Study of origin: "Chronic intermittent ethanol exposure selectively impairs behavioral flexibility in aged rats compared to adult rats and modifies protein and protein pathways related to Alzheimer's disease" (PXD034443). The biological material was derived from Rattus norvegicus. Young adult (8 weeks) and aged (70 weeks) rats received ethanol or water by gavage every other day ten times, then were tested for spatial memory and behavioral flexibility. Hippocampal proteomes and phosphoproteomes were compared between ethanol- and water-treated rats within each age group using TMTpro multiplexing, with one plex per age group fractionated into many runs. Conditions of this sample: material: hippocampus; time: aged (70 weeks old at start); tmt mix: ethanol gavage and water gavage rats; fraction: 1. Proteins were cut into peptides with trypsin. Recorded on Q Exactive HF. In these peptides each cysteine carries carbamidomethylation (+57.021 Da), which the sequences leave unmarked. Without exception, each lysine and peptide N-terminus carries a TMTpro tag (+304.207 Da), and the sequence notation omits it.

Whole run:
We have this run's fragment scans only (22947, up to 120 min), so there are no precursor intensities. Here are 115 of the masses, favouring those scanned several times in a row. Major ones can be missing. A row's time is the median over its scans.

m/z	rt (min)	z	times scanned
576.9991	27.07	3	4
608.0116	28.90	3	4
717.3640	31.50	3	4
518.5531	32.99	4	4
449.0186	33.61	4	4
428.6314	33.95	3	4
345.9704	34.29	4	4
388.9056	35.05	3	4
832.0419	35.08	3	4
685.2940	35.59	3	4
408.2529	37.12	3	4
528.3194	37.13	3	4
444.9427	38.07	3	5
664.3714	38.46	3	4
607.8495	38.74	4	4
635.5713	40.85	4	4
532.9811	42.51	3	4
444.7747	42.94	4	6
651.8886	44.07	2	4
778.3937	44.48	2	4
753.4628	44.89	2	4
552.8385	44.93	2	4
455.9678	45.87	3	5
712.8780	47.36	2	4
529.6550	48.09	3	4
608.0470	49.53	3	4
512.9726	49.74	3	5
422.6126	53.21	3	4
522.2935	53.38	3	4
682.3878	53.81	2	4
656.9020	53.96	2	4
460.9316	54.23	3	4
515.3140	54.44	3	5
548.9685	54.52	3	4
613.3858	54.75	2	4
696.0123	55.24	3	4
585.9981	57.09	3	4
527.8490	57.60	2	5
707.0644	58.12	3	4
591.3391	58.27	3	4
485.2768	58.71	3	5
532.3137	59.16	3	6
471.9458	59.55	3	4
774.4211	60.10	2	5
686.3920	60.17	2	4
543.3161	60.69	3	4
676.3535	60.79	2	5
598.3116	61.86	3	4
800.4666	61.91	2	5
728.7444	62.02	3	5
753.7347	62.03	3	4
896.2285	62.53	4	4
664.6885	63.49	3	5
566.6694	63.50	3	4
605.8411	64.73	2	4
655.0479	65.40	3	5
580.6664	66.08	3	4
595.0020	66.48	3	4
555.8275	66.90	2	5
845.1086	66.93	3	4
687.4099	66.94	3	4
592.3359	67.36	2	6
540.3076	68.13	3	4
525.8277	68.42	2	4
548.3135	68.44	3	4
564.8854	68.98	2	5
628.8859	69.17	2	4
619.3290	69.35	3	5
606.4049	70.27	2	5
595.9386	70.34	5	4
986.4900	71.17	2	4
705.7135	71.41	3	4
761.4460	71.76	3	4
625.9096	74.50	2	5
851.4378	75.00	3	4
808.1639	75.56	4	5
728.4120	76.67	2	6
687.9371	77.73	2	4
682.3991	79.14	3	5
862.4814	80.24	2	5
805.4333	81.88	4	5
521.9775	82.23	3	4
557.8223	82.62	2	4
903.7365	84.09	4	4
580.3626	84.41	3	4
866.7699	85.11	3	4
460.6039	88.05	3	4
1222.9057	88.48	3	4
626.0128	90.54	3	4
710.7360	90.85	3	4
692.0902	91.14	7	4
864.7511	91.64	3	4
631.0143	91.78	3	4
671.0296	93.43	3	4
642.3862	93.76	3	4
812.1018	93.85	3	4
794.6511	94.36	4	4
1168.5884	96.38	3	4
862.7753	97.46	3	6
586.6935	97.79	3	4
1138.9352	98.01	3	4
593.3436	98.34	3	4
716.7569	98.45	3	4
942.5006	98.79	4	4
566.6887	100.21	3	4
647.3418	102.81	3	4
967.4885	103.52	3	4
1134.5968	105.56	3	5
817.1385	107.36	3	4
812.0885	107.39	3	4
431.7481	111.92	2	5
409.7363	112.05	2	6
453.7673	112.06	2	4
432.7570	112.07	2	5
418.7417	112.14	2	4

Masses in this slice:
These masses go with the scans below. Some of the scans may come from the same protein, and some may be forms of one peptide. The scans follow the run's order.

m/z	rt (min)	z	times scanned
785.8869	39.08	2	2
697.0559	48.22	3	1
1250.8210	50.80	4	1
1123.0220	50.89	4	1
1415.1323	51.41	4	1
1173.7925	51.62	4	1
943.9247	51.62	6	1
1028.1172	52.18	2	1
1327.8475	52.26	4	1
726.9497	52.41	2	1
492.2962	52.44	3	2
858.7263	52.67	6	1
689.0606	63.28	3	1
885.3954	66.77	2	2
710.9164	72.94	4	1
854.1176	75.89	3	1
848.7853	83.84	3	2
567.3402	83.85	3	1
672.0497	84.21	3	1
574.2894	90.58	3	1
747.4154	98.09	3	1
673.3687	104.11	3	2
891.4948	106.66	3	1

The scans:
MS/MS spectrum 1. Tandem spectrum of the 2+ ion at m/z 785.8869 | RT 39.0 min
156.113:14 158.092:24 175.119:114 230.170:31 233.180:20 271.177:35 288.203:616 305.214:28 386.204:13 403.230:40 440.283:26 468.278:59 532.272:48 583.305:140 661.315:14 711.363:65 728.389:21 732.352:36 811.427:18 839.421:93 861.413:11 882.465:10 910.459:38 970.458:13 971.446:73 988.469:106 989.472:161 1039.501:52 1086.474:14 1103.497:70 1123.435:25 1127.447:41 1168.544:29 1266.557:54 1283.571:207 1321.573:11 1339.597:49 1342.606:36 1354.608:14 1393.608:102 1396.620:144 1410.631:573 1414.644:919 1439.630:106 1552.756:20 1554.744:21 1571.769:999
Fragment ions:
y1-NH3+ 158.092
y1+ 175.119
y2-NH3+ 271.177
y2+ 288.203
whole tag 305.214
y3-NH3+ 386.204
y3+ 403.230
a1+ 440.283
b1+ 468.278
y4+ 532.272
b2+ 583.305
y5+ 661.315
b3+ 711.363
y6+ 732.352
a4+ 811.427
b4+ 839.421
a5+ 882.465
b5+ 910.459
y8-H2O+ 970.458
y8-NH3+ 971.446
y8+ 988.469
b6+ 1039.501
y9-NH3+ 1086.474
y9+ 1103.497
b7+ 1168.544
b8+ 1283.571
Possible sequences: {"YDQQAEEDLR": 0.99}

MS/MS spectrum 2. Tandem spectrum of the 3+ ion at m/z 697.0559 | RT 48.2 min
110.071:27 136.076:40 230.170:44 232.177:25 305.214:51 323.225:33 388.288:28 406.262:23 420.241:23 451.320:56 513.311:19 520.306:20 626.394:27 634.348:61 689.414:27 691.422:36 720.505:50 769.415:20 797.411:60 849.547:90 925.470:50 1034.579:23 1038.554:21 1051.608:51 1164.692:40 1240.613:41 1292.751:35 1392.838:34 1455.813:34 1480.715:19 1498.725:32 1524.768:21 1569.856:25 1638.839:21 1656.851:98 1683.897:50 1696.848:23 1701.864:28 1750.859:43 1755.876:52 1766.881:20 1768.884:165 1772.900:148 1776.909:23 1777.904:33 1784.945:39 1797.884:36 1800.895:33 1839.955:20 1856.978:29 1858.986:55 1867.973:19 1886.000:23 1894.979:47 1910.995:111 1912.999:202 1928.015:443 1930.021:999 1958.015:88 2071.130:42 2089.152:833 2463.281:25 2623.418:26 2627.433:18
Fragment ions:
imm Y 136.076
whole tag 305.214
b1+ 406.262
y1+ 451.320
b2+ 520.306
b3+ 634.348
y3+ 720.505
a4+ 769.415
b4+ 797.411
y4+ 849.547
b5+ 925.470
y6-NH3+ 1034.579
b6+ 1038.554
y6+ 1051.608
y7+ 1164.692
b8+ 1240.613
y8+ 1292.751
y9+ 1455.813
y10+ 1569.856
b11+ 1638.839
y11+ 1683.897
p+ 2089.152
Possible sequences: {"TNNYQLSDELRK": 0.99}

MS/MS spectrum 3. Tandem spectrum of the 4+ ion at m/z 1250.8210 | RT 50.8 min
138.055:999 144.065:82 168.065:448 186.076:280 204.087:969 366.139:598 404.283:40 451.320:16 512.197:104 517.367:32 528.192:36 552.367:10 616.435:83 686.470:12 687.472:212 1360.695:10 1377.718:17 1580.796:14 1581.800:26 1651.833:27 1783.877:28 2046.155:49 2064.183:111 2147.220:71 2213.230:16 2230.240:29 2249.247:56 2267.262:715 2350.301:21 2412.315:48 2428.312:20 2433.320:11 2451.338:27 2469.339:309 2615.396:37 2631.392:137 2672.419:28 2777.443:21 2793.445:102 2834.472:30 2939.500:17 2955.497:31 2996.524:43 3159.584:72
Fragment ions:
oxonium HexNAc fragment 138.055
oxonium HexNAc fragment 144.065
oxonium HexNAc-2H2O 168.065
oxonium HexNAc-H2O 186.076
oxonium HexNAc 204.087
oxonium HexHexNAc 366.139
b1+ 404.283
y1+ 451.320
oxonium HexHexNAcFuc 512.197
b2+ 517.367
oxonium Hex2HexNAc 528.192
y2+ 552.367
b3+ 616.435
b4+ 687.472
y10-NH3+ 1360.695
y10+ 1377.718
Y0+ 2064.183
Y1+ 2267.262
Possible sequences: {"VLVAPPSEEANTTK, glycosylated (about 2936 Da of glycan, composition uncertain)": 0.90}

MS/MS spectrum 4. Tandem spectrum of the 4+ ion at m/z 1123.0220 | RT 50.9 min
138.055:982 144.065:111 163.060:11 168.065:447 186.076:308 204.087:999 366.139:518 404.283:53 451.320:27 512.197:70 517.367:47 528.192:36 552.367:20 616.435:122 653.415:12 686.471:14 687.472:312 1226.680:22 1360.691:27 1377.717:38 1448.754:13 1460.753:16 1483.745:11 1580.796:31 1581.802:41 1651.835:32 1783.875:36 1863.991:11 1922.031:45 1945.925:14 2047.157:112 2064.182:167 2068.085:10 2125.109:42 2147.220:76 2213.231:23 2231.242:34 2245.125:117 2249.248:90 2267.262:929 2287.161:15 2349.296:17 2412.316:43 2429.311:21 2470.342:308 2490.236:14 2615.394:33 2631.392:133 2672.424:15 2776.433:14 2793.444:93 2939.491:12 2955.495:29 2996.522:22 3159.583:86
Fragment ions:
oxonium HexNAc fragment 138.055
oxonium HexNAc fragment 144.065
oxonium HexNAc-2H2O 168.065
oxonium HexNAc-H2O 186.076
oxonium HexNAc 204.087
oxonium HexHexNAc 366.139
b1+ 404.283
y1+ 451.320
oxonium HexHexNAcFuc 512.197
b2+ 517.367
oxonium Hex2HexNAc 528.192
y2+ 552.367
b3+ 616.435
y3+ 653.415
b4+ 687.472
y10-NH3+ 1360.691
y10+ 1377.717
y11+ 1448.754
Y0+ 2064.182
Y1+ 2267.262
Y2+ 2470.342
Possible sequences: {"VLVAPPSEEANTTK plus an N-glycan near 2425 Da; its composition is open": 0.90}

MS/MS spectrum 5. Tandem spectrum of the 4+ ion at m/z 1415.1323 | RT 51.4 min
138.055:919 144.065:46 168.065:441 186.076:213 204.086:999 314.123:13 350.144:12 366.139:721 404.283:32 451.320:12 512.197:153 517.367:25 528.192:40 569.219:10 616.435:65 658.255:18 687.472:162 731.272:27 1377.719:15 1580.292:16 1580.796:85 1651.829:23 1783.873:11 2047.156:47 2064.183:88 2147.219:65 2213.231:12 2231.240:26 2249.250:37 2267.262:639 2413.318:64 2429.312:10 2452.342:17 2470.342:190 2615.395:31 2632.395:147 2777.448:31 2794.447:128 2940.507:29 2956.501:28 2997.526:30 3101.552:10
Fragment ions:
oxonium HexNAc fragment 138.055
oxonium HexNAc fragment 144.065
oxonium HexNAc-2H2O 168.065
oxonium HexNAc-H2O 186.076
oxonium HexNAc 204.086
oxonium HexHexNAc 366.139
b1+ 404.283
y1+ 451.320
oxonium HexHexNAcFuc 512.197
b2+ 517.367
oxonium Hex2HexNAc 528.192
b3+ 616.435
b4+ 687.472
y10+ 1377.719
Y0+ 2064.183
Y1+ 2267.262
Y1+Fuc+ 2413.318
Y2+ 2470.342
Y3+ 2632.395
Y4+ 2794.447
Y5+ 2956.501
Possible sequences: {"VLVAPPSEEANTTK, glycosylated (about 3592 Da of glycan, composition uncertain), taking the precursor as the M+1 isotope peak": 0.90}

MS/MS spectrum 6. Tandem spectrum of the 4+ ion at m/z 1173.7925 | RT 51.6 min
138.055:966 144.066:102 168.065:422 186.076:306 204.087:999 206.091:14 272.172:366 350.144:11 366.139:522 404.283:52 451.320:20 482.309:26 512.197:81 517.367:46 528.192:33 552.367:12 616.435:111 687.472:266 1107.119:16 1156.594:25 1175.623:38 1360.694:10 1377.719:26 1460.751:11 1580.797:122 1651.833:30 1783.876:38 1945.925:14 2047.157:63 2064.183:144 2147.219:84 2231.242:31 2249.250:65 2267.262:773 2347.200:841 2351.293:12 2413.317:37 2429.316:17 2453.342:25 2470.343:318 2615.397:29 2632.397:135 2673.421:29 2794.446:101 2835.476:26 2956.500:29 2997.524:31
Fragment ions:
oxonium HexNAc fragment 138.055
oxonium HexNAc fragment 144.066
oxonium HexNAc-2H2O 168.065
oxonium HexNAc-H2O 186.076
oxonium HexNAc 204.087
oxonium HexHexNAc 366.139
b1+ 404.283
y1+ 451.320
oxonium HexHexNAcFuc 512.197
b2+ 517.367
oxonium Hex2HexNAc 528.192
y2+ 552.367
b3+ 616.435
b4+ 687.472
y10-NH3+ 1360.694
y10+ 1377.719
Y0+ 2064.183
Y1+ 2267.262
Y1+Fuc+ 2413.317
Y2+ 2470.343
Y3+ 2632.397
Y4+ 2794.446
Y5+ 2956.500
Possible sequences: {"VLVAPPSEEANTTK carrying about 2628 Da of N-glycan of unsettled composition": 0.90}

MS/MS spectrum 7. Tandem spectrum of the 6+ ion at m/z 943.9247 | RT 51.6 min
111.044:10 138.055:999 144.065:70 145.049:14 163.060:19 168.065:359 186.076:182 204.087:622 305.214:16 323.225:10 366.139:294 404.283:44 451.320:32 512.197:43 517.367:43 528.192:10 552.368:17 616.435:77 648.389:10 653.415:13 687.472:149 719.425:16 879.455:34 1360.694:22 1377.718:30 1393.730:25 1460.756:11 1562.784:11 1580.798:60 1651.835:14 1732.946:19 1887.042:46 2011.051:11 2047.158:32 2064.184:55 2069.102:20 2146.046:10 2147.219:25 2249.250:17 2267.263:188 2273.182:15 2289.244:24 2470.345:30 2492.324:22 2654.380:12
Fragment ions:
oxonium HexNAc fragment 138.055
oxonium HexNAc fragment 144.065
oxonium HexNAc-2H2O 168.065
oxonium HexNAc-H2O 186.076
oxonium HexNAc 204.087
whole tag 305.214
oxonium HexHexNAc 366.139
b1+ 404.283
y1+ 451.320
oxonium HexHexNAcFuc 512.197
b2+ 517.367
oxonium Hex2HexNAc 528.192
y2+ 552.368
b3+ 616.435
y3+ 653.415
b4+ 687.472
y10-NH3+ 1360.694
y10+ 1377.718
Y0+ 2064.184
Y1+ 2267.263
Y2+ 2470.345
Possible sequences: {"VLVAPPSEEANTTK with an N-glycan of about 3592 Da, composition not settled, taking the precursor as the M+2 isotope peak": 0.90}

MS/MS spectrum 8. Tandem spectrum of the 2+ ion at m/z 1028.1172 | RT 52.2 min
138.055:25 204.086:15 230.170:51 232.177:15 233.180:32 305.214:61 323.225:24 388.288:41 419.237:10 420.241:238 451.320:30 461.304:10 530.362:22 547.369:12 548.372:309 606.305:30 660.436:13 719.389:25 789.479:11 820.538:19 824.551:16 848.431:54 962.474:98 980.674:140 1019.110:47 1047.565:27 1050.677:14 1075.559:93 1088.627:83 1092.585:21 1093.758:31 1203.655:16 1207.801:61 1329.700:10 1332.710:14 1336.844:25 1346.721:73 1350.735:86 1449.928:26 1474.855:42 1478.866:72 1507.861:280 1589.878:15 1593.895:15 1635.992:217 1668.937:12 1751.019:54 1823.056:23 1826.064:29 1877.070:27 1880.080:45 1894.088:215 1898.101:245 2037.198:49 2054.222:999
Fragment ions:
whole tag 305.214
b1+ 420.241
y1+ 451.320
y2-H2O+ 530.362
y2+ 548.372
b3+ 606.305
internal NIK 660.436
b4+ 719.389
internal ENIK 789.479
b5+ 848.431
b6+ 962.474
y3+ 980.674
p-H2O++ 1019.110
a7+ 1047.565
b7+ 1075.559
y4+ 1093.758
y5+ 1207.801
y6+ 1336.844
y7+ 1449.928
b8+ 1507.861
y9+ 1635.992
Possible sequences: {"N[Deamidated]GELENIKPK": 0.99}

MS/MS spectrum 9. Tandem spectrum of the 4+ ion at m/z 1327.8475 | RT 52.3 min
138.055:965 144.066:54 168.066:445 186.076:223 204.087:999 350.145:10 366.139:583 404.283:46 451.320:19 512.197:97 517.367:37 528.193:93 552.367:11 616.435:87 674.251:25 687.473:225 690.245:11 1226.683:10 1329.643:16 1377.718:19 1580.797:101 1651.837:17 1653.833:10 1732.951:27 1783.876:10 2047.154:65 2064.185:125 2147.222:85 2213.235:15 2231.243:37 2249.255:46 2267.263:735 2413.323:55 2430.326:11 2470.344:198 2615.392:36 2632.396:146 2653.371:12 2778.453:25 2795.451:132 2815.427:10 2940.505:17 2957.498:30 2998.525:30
Fragment ions:
oxonium HexNAc fragment 138.055
oxonium HexNAc fragment 144.066
oxonium HexNAc-2H2O 168.066
oxonium HexNAc-H2O 186.076
oxonium HexNAc 204.087
oxonium HexHexNAc 366.139
b1+ 404.283
y1+ 451.320
oxonium HexHexNAcFuc 512.197
b2+ 517.367
oxonium Hex2HexNAc 528.193
y2+ 552.367
b3+ 616.435
b4+ 687.473
y10+ 1377.718
Y0+ 2064.185
Y1+ 2267.263
Y1+Fuc+ 2413.323
Y2+ 2470.344
Y3+ 2632.396
Possible sequences: {"VLVAPPSEEANTTK carrying about 3244 Da of N-glycan of unsettled composition": 0.90}

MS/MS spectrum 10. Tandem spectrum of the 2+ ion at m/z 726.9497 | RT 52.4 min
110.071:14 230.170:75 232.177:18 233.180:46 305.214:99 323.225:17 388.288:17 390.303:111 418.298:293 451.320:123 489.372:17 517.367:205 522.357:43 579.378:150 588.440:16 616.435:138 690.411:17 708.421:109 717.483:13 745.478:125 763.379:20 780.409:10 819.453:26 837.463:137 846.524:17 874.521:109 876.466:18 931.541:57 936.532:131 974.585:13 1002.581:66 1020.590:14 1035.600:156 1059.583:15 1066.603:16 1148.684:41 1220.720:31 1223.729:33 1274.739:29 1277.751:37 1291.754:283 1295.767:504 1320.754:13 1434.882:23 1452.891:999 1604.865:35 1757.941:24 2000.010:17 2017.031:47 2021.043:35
Fragment ions:
whole tag 305.214
a1+ 390.303
b1+ 418.298
y1+ 451.320
a2+ 489.372
b2+ 517.367
y2+ 522.357
y3+ 579.378
a3+ 588.440
b3+ 616.435
y4-H2O+ 690.411
y4+ 708.421
a4+ 717.483
b4+ 745.478
y5-H2O+ 819.453
y5+ 837.463
a5+ 846.524
b5+ 874.521
b6+ 931.541
y6+ 936.532
a7+ 974.585
b7+ 1002.581
y7+ 1035.600
p+ 1452.891
Possible sequences: {"IVVEEGAK": 0.99}

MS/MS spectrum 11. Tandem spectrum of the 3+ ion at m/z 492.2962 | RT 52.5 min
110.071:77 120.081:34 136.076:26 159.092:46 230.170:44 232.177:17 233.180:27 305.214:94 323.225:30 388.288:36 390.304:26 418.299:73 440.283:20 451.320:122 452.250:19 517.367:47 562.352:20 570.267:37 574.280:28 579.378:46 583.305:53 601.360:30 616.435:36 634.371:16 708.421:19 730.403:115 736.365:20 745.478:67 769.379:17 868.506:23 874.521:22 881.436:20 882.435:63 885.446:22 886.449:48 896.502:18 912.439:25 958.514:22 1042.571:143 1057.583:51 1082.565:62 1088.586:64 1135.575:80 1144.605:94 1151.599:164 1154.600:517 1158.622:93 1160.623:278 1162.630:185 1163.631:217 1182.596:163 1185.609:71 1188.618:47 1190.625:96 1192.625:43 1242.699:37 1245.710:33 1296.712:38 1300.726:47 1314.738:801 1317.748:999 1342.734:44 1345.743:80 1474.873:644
Fragment ions:
whole tag 305.214
a1+ 390.304
b1+ 418.299
y1+ 451.320
b2+ 517.367
y3-NH3+ 562.352
y3+ 579.378
b3+ 616.435
y4+ 730.403
b4+ 745.478
a5+ 868.506
b5+ 896.502
y6+ 958.514
y7+ 1057.583
p+ 1474.873
Possible sequences: {"IVVEEGAK + a sodium ion in place of a proton (+21.982 Da) (site open)": 0.40, "something else": 0.60}

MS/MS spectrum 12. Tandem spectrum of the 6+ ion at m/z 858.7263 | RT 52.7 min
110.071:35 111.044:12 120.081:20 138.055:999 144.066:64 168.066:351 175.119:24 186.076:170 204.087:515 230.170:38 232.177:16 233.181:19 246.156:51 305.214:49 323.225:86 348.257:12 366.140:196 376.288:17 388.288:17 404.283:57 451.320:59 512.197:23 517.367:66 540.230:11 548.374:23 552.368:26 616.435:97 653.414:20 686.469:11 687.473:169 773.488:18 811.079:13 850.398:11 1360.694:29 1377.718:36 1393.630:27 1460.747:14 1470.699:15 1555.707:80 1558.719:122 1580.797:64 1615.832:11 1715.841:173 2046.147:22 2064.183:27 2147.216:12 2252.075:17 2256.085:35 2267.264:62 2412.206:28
Fragment ions:
oxonium HexNAc fragment 138.055
oxonium HexNAc fragment 144.066
oxonium HexNAc-2H2O 168.066
oxonium HexNAc-H2O 186.076
oxonium HexNAc 204.087
whole tag 305.214
oxonium HexHexNAc 366.140
a1+ 376.288
b1+ 404.283
y1+ 451.320
oxonium HexHexNAcFuc 512.197
b2+ 517.367
internal PPSEE 540.230
y2+ 552.368
b3+ 616.435
y3+ 653.414
b4+ 687.473
y10-NH3+ 1360.694
y10+ 1377.718
Y0+ 2064.183
Y1+ 2267.264
Possible sequences: {"VLVAPPSEEANTTK, glycosylated (about 3082 Da of glycan, composition uncertain), taking the precursor as the M+1 isotope peak": 0.90}

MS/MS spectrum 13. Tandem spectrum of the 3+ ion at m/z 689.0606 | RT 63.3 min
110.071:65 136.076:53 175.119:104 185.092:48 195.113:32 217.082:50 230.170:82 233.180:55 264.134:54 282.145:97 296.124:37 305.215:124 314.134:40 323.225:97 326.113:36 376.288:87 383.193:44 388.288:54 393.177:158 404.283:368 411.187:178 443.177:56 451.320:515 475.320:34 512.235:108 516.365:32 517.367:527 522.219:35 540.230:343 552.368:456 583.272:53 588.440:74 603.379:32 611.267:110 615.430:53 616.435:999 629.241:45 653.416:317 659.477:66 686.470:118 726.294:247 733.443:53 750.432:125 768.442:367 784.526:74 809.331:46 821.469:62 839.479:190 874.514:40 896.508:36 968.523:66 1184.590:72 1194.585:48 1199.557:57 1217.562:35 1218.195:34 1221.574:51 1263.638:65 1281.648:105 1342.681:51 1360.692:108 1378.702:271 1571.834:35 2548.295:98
Fragment ions:
internal PS 185.092
internal PP 195.113
internal SE 217.082
internal PPS-H2O 264.134
internal PPS 282.145
internal PSE-H2O 296.124
whole tag 305.215
internal PSE 314.134
a1+ 376.288
b1+ 404.283
internal PPSE 411.187
internal PSEE 443.177
y1+ 451.320
b2+ 517.367
internal PPSEE 540.230
y2+ 552.368
a3+ 588.440
internal PPSEEA 611.267
b3+ 616.435
internal PSEEAN[Deamidated] 629.241
y3+ 653.416
y4-H2O+ 750.432
y4+ 768.442
b5+ 784.526
y5-H2O+ 821.469
y5+ 839.479
y6+ 968.523
y8+ 1184.590
y9-H2O+ 1263.638
y9+ 1281.648
y10-H2O+ 1360.692
y10+ 1378.702
Possible sequences: {"VLVAPPSEEAN[Deamidated]TTK": 0.99}

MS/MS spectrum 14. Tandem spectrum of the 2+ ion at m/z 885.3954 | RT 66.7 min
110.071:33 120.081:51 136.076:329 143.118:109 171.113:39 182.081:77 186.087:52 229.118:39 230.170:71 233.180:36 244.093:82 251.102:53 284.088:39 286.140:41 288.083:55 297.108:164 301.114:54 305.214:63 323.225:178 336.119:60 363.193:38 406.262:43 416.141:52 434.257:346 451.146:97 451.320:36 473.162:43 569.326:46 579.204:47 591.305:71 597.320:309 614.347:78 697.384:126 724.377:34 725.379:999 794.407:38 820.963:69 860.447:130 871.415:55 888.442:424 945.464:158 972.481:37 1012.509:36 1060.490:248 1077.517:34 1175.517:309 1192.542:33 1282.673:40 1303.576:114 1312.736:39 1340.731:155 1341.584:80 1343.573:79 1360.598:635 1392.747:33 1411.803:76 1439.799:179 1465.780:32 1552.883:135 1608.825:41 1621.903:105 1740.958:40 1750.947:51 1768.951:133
Fragment ions:
imm Y 136.076
internal GI-CO 143.118
internal GI 171.113
y1+ 182.081
internal QG 186.087
internal ID 229.118
internal DQ 244.093
internal GID 286.140
internal GDD 288.083
y2+ 297.108
internal DQG 301.114
whole tag 305.214
internal YGD 336.119
a1+ 406.262
internal GDDQ 416.141
b1+ 434.257
internal YGDD 451.146
a2+ 569.326
b2+ 597.320
a3+ 697.384
b3+ 725.379
a4+ 860.447
b4-NH3+ 871.415
b4+ 888.442
b5+ 945.464
b6+ 1060.490
b7+ 1175.517
b8+ 1303.576
b9-NH3+ 1343.573
b9+ 1360.598
Possible sequences: {"EYQYGDDQGIDY": 0.99}

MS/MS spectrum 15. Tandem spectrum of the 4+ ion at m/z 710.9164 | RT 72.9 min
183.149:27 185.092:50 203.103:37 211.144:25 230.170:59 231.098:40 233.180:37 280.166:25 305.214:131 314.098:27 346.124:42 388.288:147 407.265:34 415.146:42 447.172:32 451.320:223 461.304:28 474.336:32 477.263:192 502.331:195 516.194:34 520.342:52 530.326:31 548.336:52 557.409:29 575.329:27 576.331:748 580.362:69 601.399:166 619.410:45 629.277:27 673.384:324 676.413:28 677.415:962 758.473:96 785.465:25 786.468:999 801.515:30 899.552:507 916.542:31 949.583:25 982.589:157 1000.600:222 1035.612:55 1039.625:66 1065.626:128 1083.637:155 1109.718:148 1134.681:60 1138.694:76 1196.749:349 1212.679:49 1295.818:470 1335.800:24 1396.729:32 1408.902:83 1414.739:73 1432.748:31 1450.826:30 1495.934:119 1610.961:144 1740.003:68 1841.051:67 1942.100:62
Fragment ions:
internal PI-CO 183.149
internal TT-H2O 185.092
internal TT 203.103
internal PI 211.144
internal TE 231.098
whole tag 305.214
internal TED 346.124
internal TTED 447.172
y1+ 451.320
b2+ 477.263
internal SK-H2O 502.331
internal SK 520.342
a3+ 548.336
b3+ 576.331
y2+ 580.362
internal VSK-H2O 601.399
internal VSK 619.410
b4+ 673.384
y3+ 677.415
a5+ 758.473
b5+ 786.468
b6+ 899.552
b7-H2O+ 982.589
b7+ 1000.600
b8-H2O+ 1083.637
y4+ 1109.718
y5+ 1196.749
b9-H2O+ 1212.679
y6+ 1295.818
y7+ 1408.902
b11-H2O+ 1414.739
b11+ 1432.748
y8+ 1495.934
y9+ 1610.961
y10+ 1740.003
y11+ 1841.051
y12+ 1942.100
Possible sequences: {"GDVPILTTEDSIVSKPEK": 0.99}

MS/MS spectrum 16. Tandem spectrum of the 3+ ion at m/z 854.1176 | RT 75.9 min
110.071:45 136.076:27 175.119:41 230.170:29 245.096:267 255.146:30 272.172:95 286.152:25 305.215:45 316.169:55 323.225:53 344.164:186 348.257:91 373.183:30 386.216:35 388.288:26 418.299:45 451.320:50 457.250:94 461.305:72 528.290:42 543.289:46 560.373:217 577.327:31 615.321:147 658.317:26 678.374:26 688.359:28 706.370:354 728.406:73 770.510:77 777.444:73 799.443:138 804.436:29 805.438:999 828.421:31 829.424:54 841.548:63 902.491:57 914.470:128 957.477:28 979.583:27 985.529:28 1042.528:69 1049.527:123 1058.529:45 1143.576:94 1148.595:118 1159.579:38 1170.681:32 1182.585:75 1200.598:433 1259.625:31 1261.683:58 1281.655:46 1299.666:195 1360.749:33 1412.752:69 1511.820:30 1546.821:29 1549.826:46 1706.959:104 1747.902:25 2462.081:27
Fragment ions:
y1+ 175.119
internal PM[Oxidation] 245.096
y2-NH3+ 255.146
y2+ 272.172
whole tag 305.215
internal VPM[Oxidation] 344.164
y3+ 386.216
y4+ 457.250
y5+ 528.290
b3+ 577.327
y6+ 615.321
a4+ 678.374
b4-H2O+ 688.359
b4+ 706.370
y7+ 728.406
a5+ 777.444
y8+ 799.443
b5+ 805.438
b6+ 902.491
y9+ 914.470
b7-CH4SO+ 985.529
y10+ 1042.528
b7+ 1049.527
y11+ 1143.576
b8+ 1148.595
y12-H2O+ 1182.585
y12+ 1200.598
b9+ 1261.683
y13-H2O+ 1281.655
y13+ 1299.666
b10+ 1360.749
y14+ 1412.752
y15+ 1511.820
Possible sequences: {"NASEVPM[Oxidation]VLVGTQDAISAANPR": 0.99}

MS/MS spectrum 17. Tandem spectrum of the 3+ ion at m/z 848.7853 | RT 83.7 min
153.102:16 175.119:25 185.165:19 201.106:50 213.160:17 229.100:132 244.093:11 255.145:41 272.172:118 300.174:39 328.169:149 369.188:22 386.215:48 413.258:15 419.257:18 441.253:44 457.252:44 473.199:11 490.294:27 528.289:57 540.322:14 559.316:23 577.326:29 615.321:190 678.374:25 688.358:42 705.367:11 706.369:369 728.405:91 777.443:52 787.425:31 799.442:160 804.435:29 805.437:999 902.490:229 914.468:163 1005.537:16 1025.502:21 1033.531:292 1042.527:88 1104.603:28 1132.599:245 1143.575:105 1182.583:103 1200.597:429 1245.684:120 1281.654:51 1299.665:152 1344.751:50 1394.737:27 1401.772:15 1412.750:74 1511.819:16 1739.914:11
Relative to scan 16, the neutral mass is about 16.00 Da lighter. Shared peaks include that scan's y8+, y9+, y10+, y11+, y12+, y13+, y14+ and y15+. Shifted by that mass: scan 16's b7+ to 1033.531, b8+ to 1132.599, b9+ to 1245.684, b10+ to 1344.751.
Fragment ions:
y1+ 175.119
internal VL-CO 185.165
internal PM-CO 201.106
internal VL 213.160
internal PM 229.100
internal QD 244.093
y2-NH3+ 255.145
y2+ 272.172
internal VPM 328.169
y3-NH3+ 369.188
y3+ 386.215
b1+ 419.257
internal PMVL 441.253
y4+ 457.252
b2+ 490.294
y5+ 528.289
internal PMVLV 540.322
b3-H2O+ 559.316
b3+ 577.326
y6+ 615.321
a4+ 678.374
b4-H2O+ 688.358
b4+ 706.369
y7+ 728.405
a5+ 777.443
b5-H2O+ 787.425
y8+ 799.442
b5+ 805.437
b6+ 902.490
y9+ 914.468
a7+ 1005.537
y10-NH3+ 1025.502
b7+ 1033.531
y10+ 1042.527
a8+ 1104.603
b8+ 1132.599
y11+ 1143.575
y12-H2O+ 1182.583
y12+ 1200.597
b9+ 1245.684
y13-H2O+ 1281.654
y13+ 1299.665
b10+ 1344.751
y14-H2O+ 1394.737
b11+ 1401.772
y14+ 1412.750
y15+ 1511.819
y17+ 1739.914
Possible sequences: {"NASEVPMVLVGTQDAISAANPR": 0.99}

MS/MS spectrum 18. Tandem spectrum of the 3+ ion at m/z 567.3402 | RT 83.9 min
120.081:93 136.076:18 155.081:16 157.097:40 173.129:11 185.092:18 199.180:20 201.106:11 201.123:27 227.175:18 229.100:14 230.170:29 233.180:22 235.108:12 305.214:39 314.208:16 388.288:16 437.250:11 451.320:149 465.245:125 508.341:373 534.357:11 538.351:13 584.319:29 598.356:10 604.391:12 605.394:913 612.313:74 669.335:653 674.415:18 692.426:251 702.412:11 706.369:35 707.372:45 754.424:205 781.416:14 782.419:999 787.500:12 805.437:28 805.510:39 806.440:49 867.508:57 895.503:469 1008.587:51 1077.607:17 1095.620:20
Fragment ions:
imm F 120.081
internal PG 155.081
internal SP-CO 157.097
internal LS-CO 173.129
internal SP 185.092
internal LL-CO 199.180
internal LS 201.123
internal LL 227.175
whole tag 305.214
internal LLS 314.208
a1+ 437.250
y1+ 451.320
b1+ 465.245
y2+ 508.341
a2+ 584.319
y3+ 605.394
b2+ 612.313
b3+ 669.335
y4-H2O+ 674.415
y4+ 692.426
a4+ 754.424
b4+ 782.419
y5-H2O+ 787.500
y5+ 805.510
a5+ 867.508
b5+ 895.503
b6+ 1008.587
b7-H2O+ 1077.607
b7+ 1095.620
Possible sequences: {"CFGLLLSPGK": 0.99}

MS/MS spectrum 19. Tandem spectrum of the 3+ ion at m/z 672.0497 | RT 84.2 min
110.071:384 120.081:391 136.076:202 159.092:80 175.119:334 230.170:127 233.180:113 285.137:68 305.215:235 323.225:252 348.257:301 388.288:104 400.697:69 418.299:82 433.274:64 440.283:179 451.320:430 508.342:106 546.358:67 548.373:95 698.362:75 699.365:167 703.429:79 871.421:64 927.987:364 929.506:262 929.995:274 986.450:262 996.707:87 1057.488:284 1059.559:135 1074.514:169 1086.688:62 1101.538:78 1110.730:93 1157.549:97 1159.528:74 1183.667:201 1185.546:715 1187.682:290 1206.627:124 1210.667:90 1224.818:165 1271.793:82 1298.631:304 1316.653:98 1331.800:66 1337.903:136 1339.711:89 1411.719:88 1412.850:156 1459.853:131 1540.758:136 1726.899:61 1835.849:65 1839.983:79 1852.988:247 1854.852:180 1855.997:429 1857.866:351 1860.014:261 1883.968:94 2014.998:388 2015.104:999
Fragment ions: nothing assigned
Possible sequences: unidentified

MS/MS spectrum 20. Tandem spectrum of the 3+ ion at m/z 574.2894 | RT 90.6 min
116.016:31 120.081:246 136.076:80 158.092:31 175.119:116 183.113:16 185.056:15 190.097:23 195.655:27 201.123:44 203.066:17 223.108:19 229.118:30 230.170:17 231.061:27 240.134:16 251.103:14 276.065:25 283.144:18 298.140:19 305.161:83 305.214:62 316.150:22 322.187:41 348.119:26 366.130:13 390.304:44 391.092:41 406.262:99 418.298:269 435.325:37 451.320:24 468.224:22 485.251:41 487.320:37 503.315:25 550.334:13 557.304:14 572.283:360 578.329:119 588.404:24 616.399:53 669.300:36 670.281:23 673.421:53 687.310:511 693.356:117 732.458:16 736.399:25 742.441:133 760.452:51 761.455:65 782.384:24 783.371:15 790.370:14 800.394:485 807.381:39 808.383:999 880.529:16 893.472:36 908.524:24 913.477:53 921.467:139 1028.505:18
Fragment ions:
imm F 120.081
imm Y 136.076
y1-NH3+ 158.092
y1+ 175.119
internal DS-H2O 185.056
internal DI-CO 201.123
internal DS 203.066
internal SY-CO 223.108
internal DI 229.118
internal DD 231.061
internal SY 251.103
internal CD 276.065
internal LDS-H2O 298.140
y2-NH3+ 305.161
whole tag 305.214
internal LDS 316.150
y2+ 322.187
internal DSY-H2O 348.119
internal DSY 366.130
a1+ 390.304
internal CDD 391.092
b1+ 418.298
y3-NH3+ 468.224
y3+ 485.251
a2+ 550.334
y4+ 572.283
b2+ 578.329
y5-H2O+ 669.300
y5-NH3+ 670.281
y5+ 687.310
b3+ 693.356
y6-H2O+ 782.384
y6-NH3+ 783.371
b4-H2O+ 790.370
y6+ 800.394
b4+ 808.383
a5+ 893.472
y7+ 913.477
b5+ 921.467
y8+ 1028.505
Possible sequences: {"LCDDILDSYFR": 0.99}

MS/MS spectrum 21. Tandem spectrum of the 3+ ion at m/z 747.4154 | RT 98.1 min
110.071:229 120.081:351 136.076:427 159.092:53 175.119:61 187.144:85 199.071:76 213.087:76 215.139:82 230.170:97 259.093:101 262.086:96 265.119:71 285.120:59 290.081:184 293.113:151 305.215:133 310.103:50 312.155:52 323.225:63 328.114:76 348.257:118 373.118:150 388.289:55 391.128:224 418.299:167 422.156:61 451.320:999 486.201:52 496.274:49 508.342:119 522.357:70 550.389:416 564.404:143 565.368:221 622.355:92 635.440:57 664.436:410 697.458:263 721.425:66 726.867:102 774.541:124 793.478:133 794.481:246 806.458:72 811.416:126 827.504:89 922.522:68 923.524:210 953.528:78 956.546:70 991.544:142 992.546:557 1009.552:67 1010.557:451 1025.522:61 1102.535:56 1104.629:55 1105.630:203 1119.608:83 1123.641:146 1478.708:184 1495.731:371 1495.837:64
Fragment ions:
imm F 120.081
imm Y 136.076
whole tag 305.215
b1+ 418.299
internal YEE 422.156
y1+ 451.320
y2+ 550.389
b2+ 565.368
b3+ 664.436
y3+ 697.458
b4+ 793.478
b5+ 922.522
b6-H2O+ 991.544
b6+ 1009.552
b7-H2O+ 1104.629
Possible sequences: {"IFVEESIYEEFVK": 0.99}

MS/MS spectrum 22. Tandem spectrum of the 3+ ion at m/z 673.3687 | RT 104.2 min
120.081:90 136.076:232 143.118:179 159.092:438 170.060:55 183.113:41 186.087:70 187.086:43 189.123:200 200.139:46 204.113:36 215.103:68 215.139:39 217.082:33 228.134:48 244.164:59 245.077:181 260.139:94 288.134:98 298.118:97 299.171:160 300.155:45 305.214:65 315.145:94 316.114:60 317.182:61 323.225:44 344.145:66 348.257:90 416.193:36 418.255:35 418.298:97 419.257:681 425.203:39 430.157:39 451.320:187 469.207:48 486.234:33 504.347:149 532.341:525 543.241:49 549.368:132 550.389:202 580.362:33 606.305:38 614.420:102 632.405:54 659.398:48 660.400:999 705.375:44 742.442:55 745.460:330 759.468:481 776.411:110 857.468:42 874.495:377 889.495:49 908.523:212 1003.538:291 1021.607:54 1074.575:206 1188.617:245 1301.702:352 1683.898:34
Fragment ions:
imm W 159.092
internal AN 186.087
y2+ 189.123
internal QV-CO 200.139
internal VD 215.103
internal LT 215.139
internal DE-CO 217.082
internal QV 228.134
internal DE 245.077
internal TW-CO 260.139
internal TW 288.134
y3-H2O+ 299.171
y3-NH3+ 300.155
whole tag 305.214
internal WQ 315.145
internal DEA 316.114
y3+ 317.182
internal VDE 344.145
internal TWQ 416.193
b1+ 419.257
internal DEAN 430.157
y4-NH3+ 486.234
a2+ 504.347
b2+ 532.341
a3+ 632.405
b3+ 660.400
b4-NH3+ 742.442
b4+ 759.468
b5-NH3+ 857.468
b5+ 874.495
b6+ 1003.538
b7+ 1074.575
b8+ 1188.617
b9+ 1301.702
b12-H2O+ 1683.898
Possible sequences: {"NIQVDEANLLTWQGL": 0.99}

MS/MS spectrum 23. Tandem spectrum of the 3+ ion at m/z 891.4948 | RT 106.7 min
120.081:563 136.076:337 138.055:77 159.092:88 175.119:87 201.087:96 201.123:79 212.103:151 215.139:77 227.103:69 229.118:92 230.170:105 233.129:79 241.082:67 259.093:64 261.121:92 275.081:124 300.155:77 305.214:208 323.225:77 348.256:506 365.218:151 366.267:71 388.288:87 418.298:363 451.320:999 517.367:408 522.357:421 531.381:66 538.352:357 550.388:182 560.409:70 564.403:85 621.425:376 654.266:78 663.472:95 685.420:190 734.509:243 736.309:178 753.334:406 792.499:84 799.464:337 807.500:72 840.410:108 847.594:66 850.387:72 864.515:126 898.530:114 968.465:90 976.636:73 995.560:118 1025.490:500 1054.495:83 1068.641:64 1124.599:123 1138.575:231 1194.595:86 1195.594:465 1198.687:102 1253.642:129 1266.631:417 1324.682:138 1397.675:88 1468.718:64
Fragment ions:
imm F 120.081
internal LEG 300.155
whole tag 305.214
y1+ 451.320
y2+ 550.388
y3+ 663.472
b4+ 807.500
b5+ 864.515
b6+ 995.560
b7+ 1124.599
b8+ 1253.642
b9+ 1324.682
Possible sequences: {"FILEGMEEAGSVALEELVK": 0.98}

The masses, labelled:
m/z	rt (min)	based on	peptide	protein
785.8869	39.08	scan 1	YDQQAEEDLR	Cnn3
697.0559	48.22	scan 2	TNNYQLSDELRK	Gripap1
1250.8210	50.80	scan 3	VLVAPPSEEANTTK plus an N-glycan near 2936 Da; its composition is open	Slc1a2
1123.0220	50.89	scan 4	VLVAPPSEEANTTK carrying about 2425 Da of N-glycan of unsettled composition	Slc1a2
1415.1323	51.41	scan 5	VLVAPPSEEANTTK with an N-glycan of about 3592 Da, composition not settled, taking the precursor as the M+1 isotope peak	Slc1a2
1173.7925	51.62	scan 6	VLVAPPSEEANTTK carrying about 2628 Da of N-glycan of unsettled composition	Slc1a2
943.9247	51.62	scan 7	VLVAPPSEEANTTK plus an N-glycan near 3592 Da; its composition is open, taking the precursor as the M+2 isotope peak	Slc1a2
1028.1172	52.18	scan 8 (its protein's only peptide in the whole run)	N[Deamidated]GELENIKPK	Pafah1b2 (rests on one peptide)
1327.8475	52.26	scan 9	VLVAPPSEEANTTK with an N-glycan of about 3244 Da, composition not settled	Slc1a2
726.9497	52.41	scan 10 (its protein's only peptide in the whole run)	IVVEEGAK	Pdhx (rests on one peptide)
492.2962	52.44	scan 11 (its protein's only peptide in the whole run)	IVVEEGAK, carrying a sodium ion in place of a proton (+21.982 Da) at an undetermined site (only a guess)	Pdhx, if the peptide is right (rests on one peptide)
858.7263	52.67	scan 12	VLVAPPSEEANTTK, glycosylated (about 3082 Da of glycan, composition uncertain), taking the precursor as the M+1 isotope peak	Slc1a2
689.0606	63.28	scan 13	VLVAPPSEEAN[Deamidated]TTK	Slc1a2
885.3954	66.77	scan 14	EYQYGDDQGIDY	Cnn3
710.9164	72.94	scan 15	GDVPILTTEDSIVSKPEK	Mtx3
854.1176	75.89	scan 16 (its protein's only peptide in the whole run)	NASEVPM[Oxidation]VLVGTQDAISAANPR	Agap3 (rests on one peptide)
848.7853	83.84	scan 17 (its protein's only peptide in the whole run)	NASEVPMVLVGTQDAISAANPR	Agap3 (rests on one peptide)
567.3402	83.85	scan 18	CFGLLLSPGK	Rabgap1
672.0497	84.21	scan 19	unlabelled	-
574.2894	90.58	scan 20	LCDDILDSYFR	Mtx3
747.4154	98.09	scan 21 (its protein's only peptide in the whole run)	IFVEESIYEEFVK	Aldh1a2 (rests on one peptide)
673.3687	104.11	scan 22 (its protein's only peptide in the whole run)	NIQVDEANLLTWQGL	Ube2l3 (rests on one peptide)
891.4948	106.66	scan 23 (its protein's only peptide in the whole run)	FILEGMEEAGSVALEELVK	Cndp1 (rests on one peptide)

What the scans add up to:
- Scans 1 and 14: 2 peptides of Calponin-3 (Cnn3, P37397). These scans cover residues 24-33 and 319-330 of its 330 residues.
- Scans 15 and 20: 2 peptides of Metaxin (Mtx3, A0ABK0LPS2). These scans cover residues 51-68 and 232-242 of its 311 residues.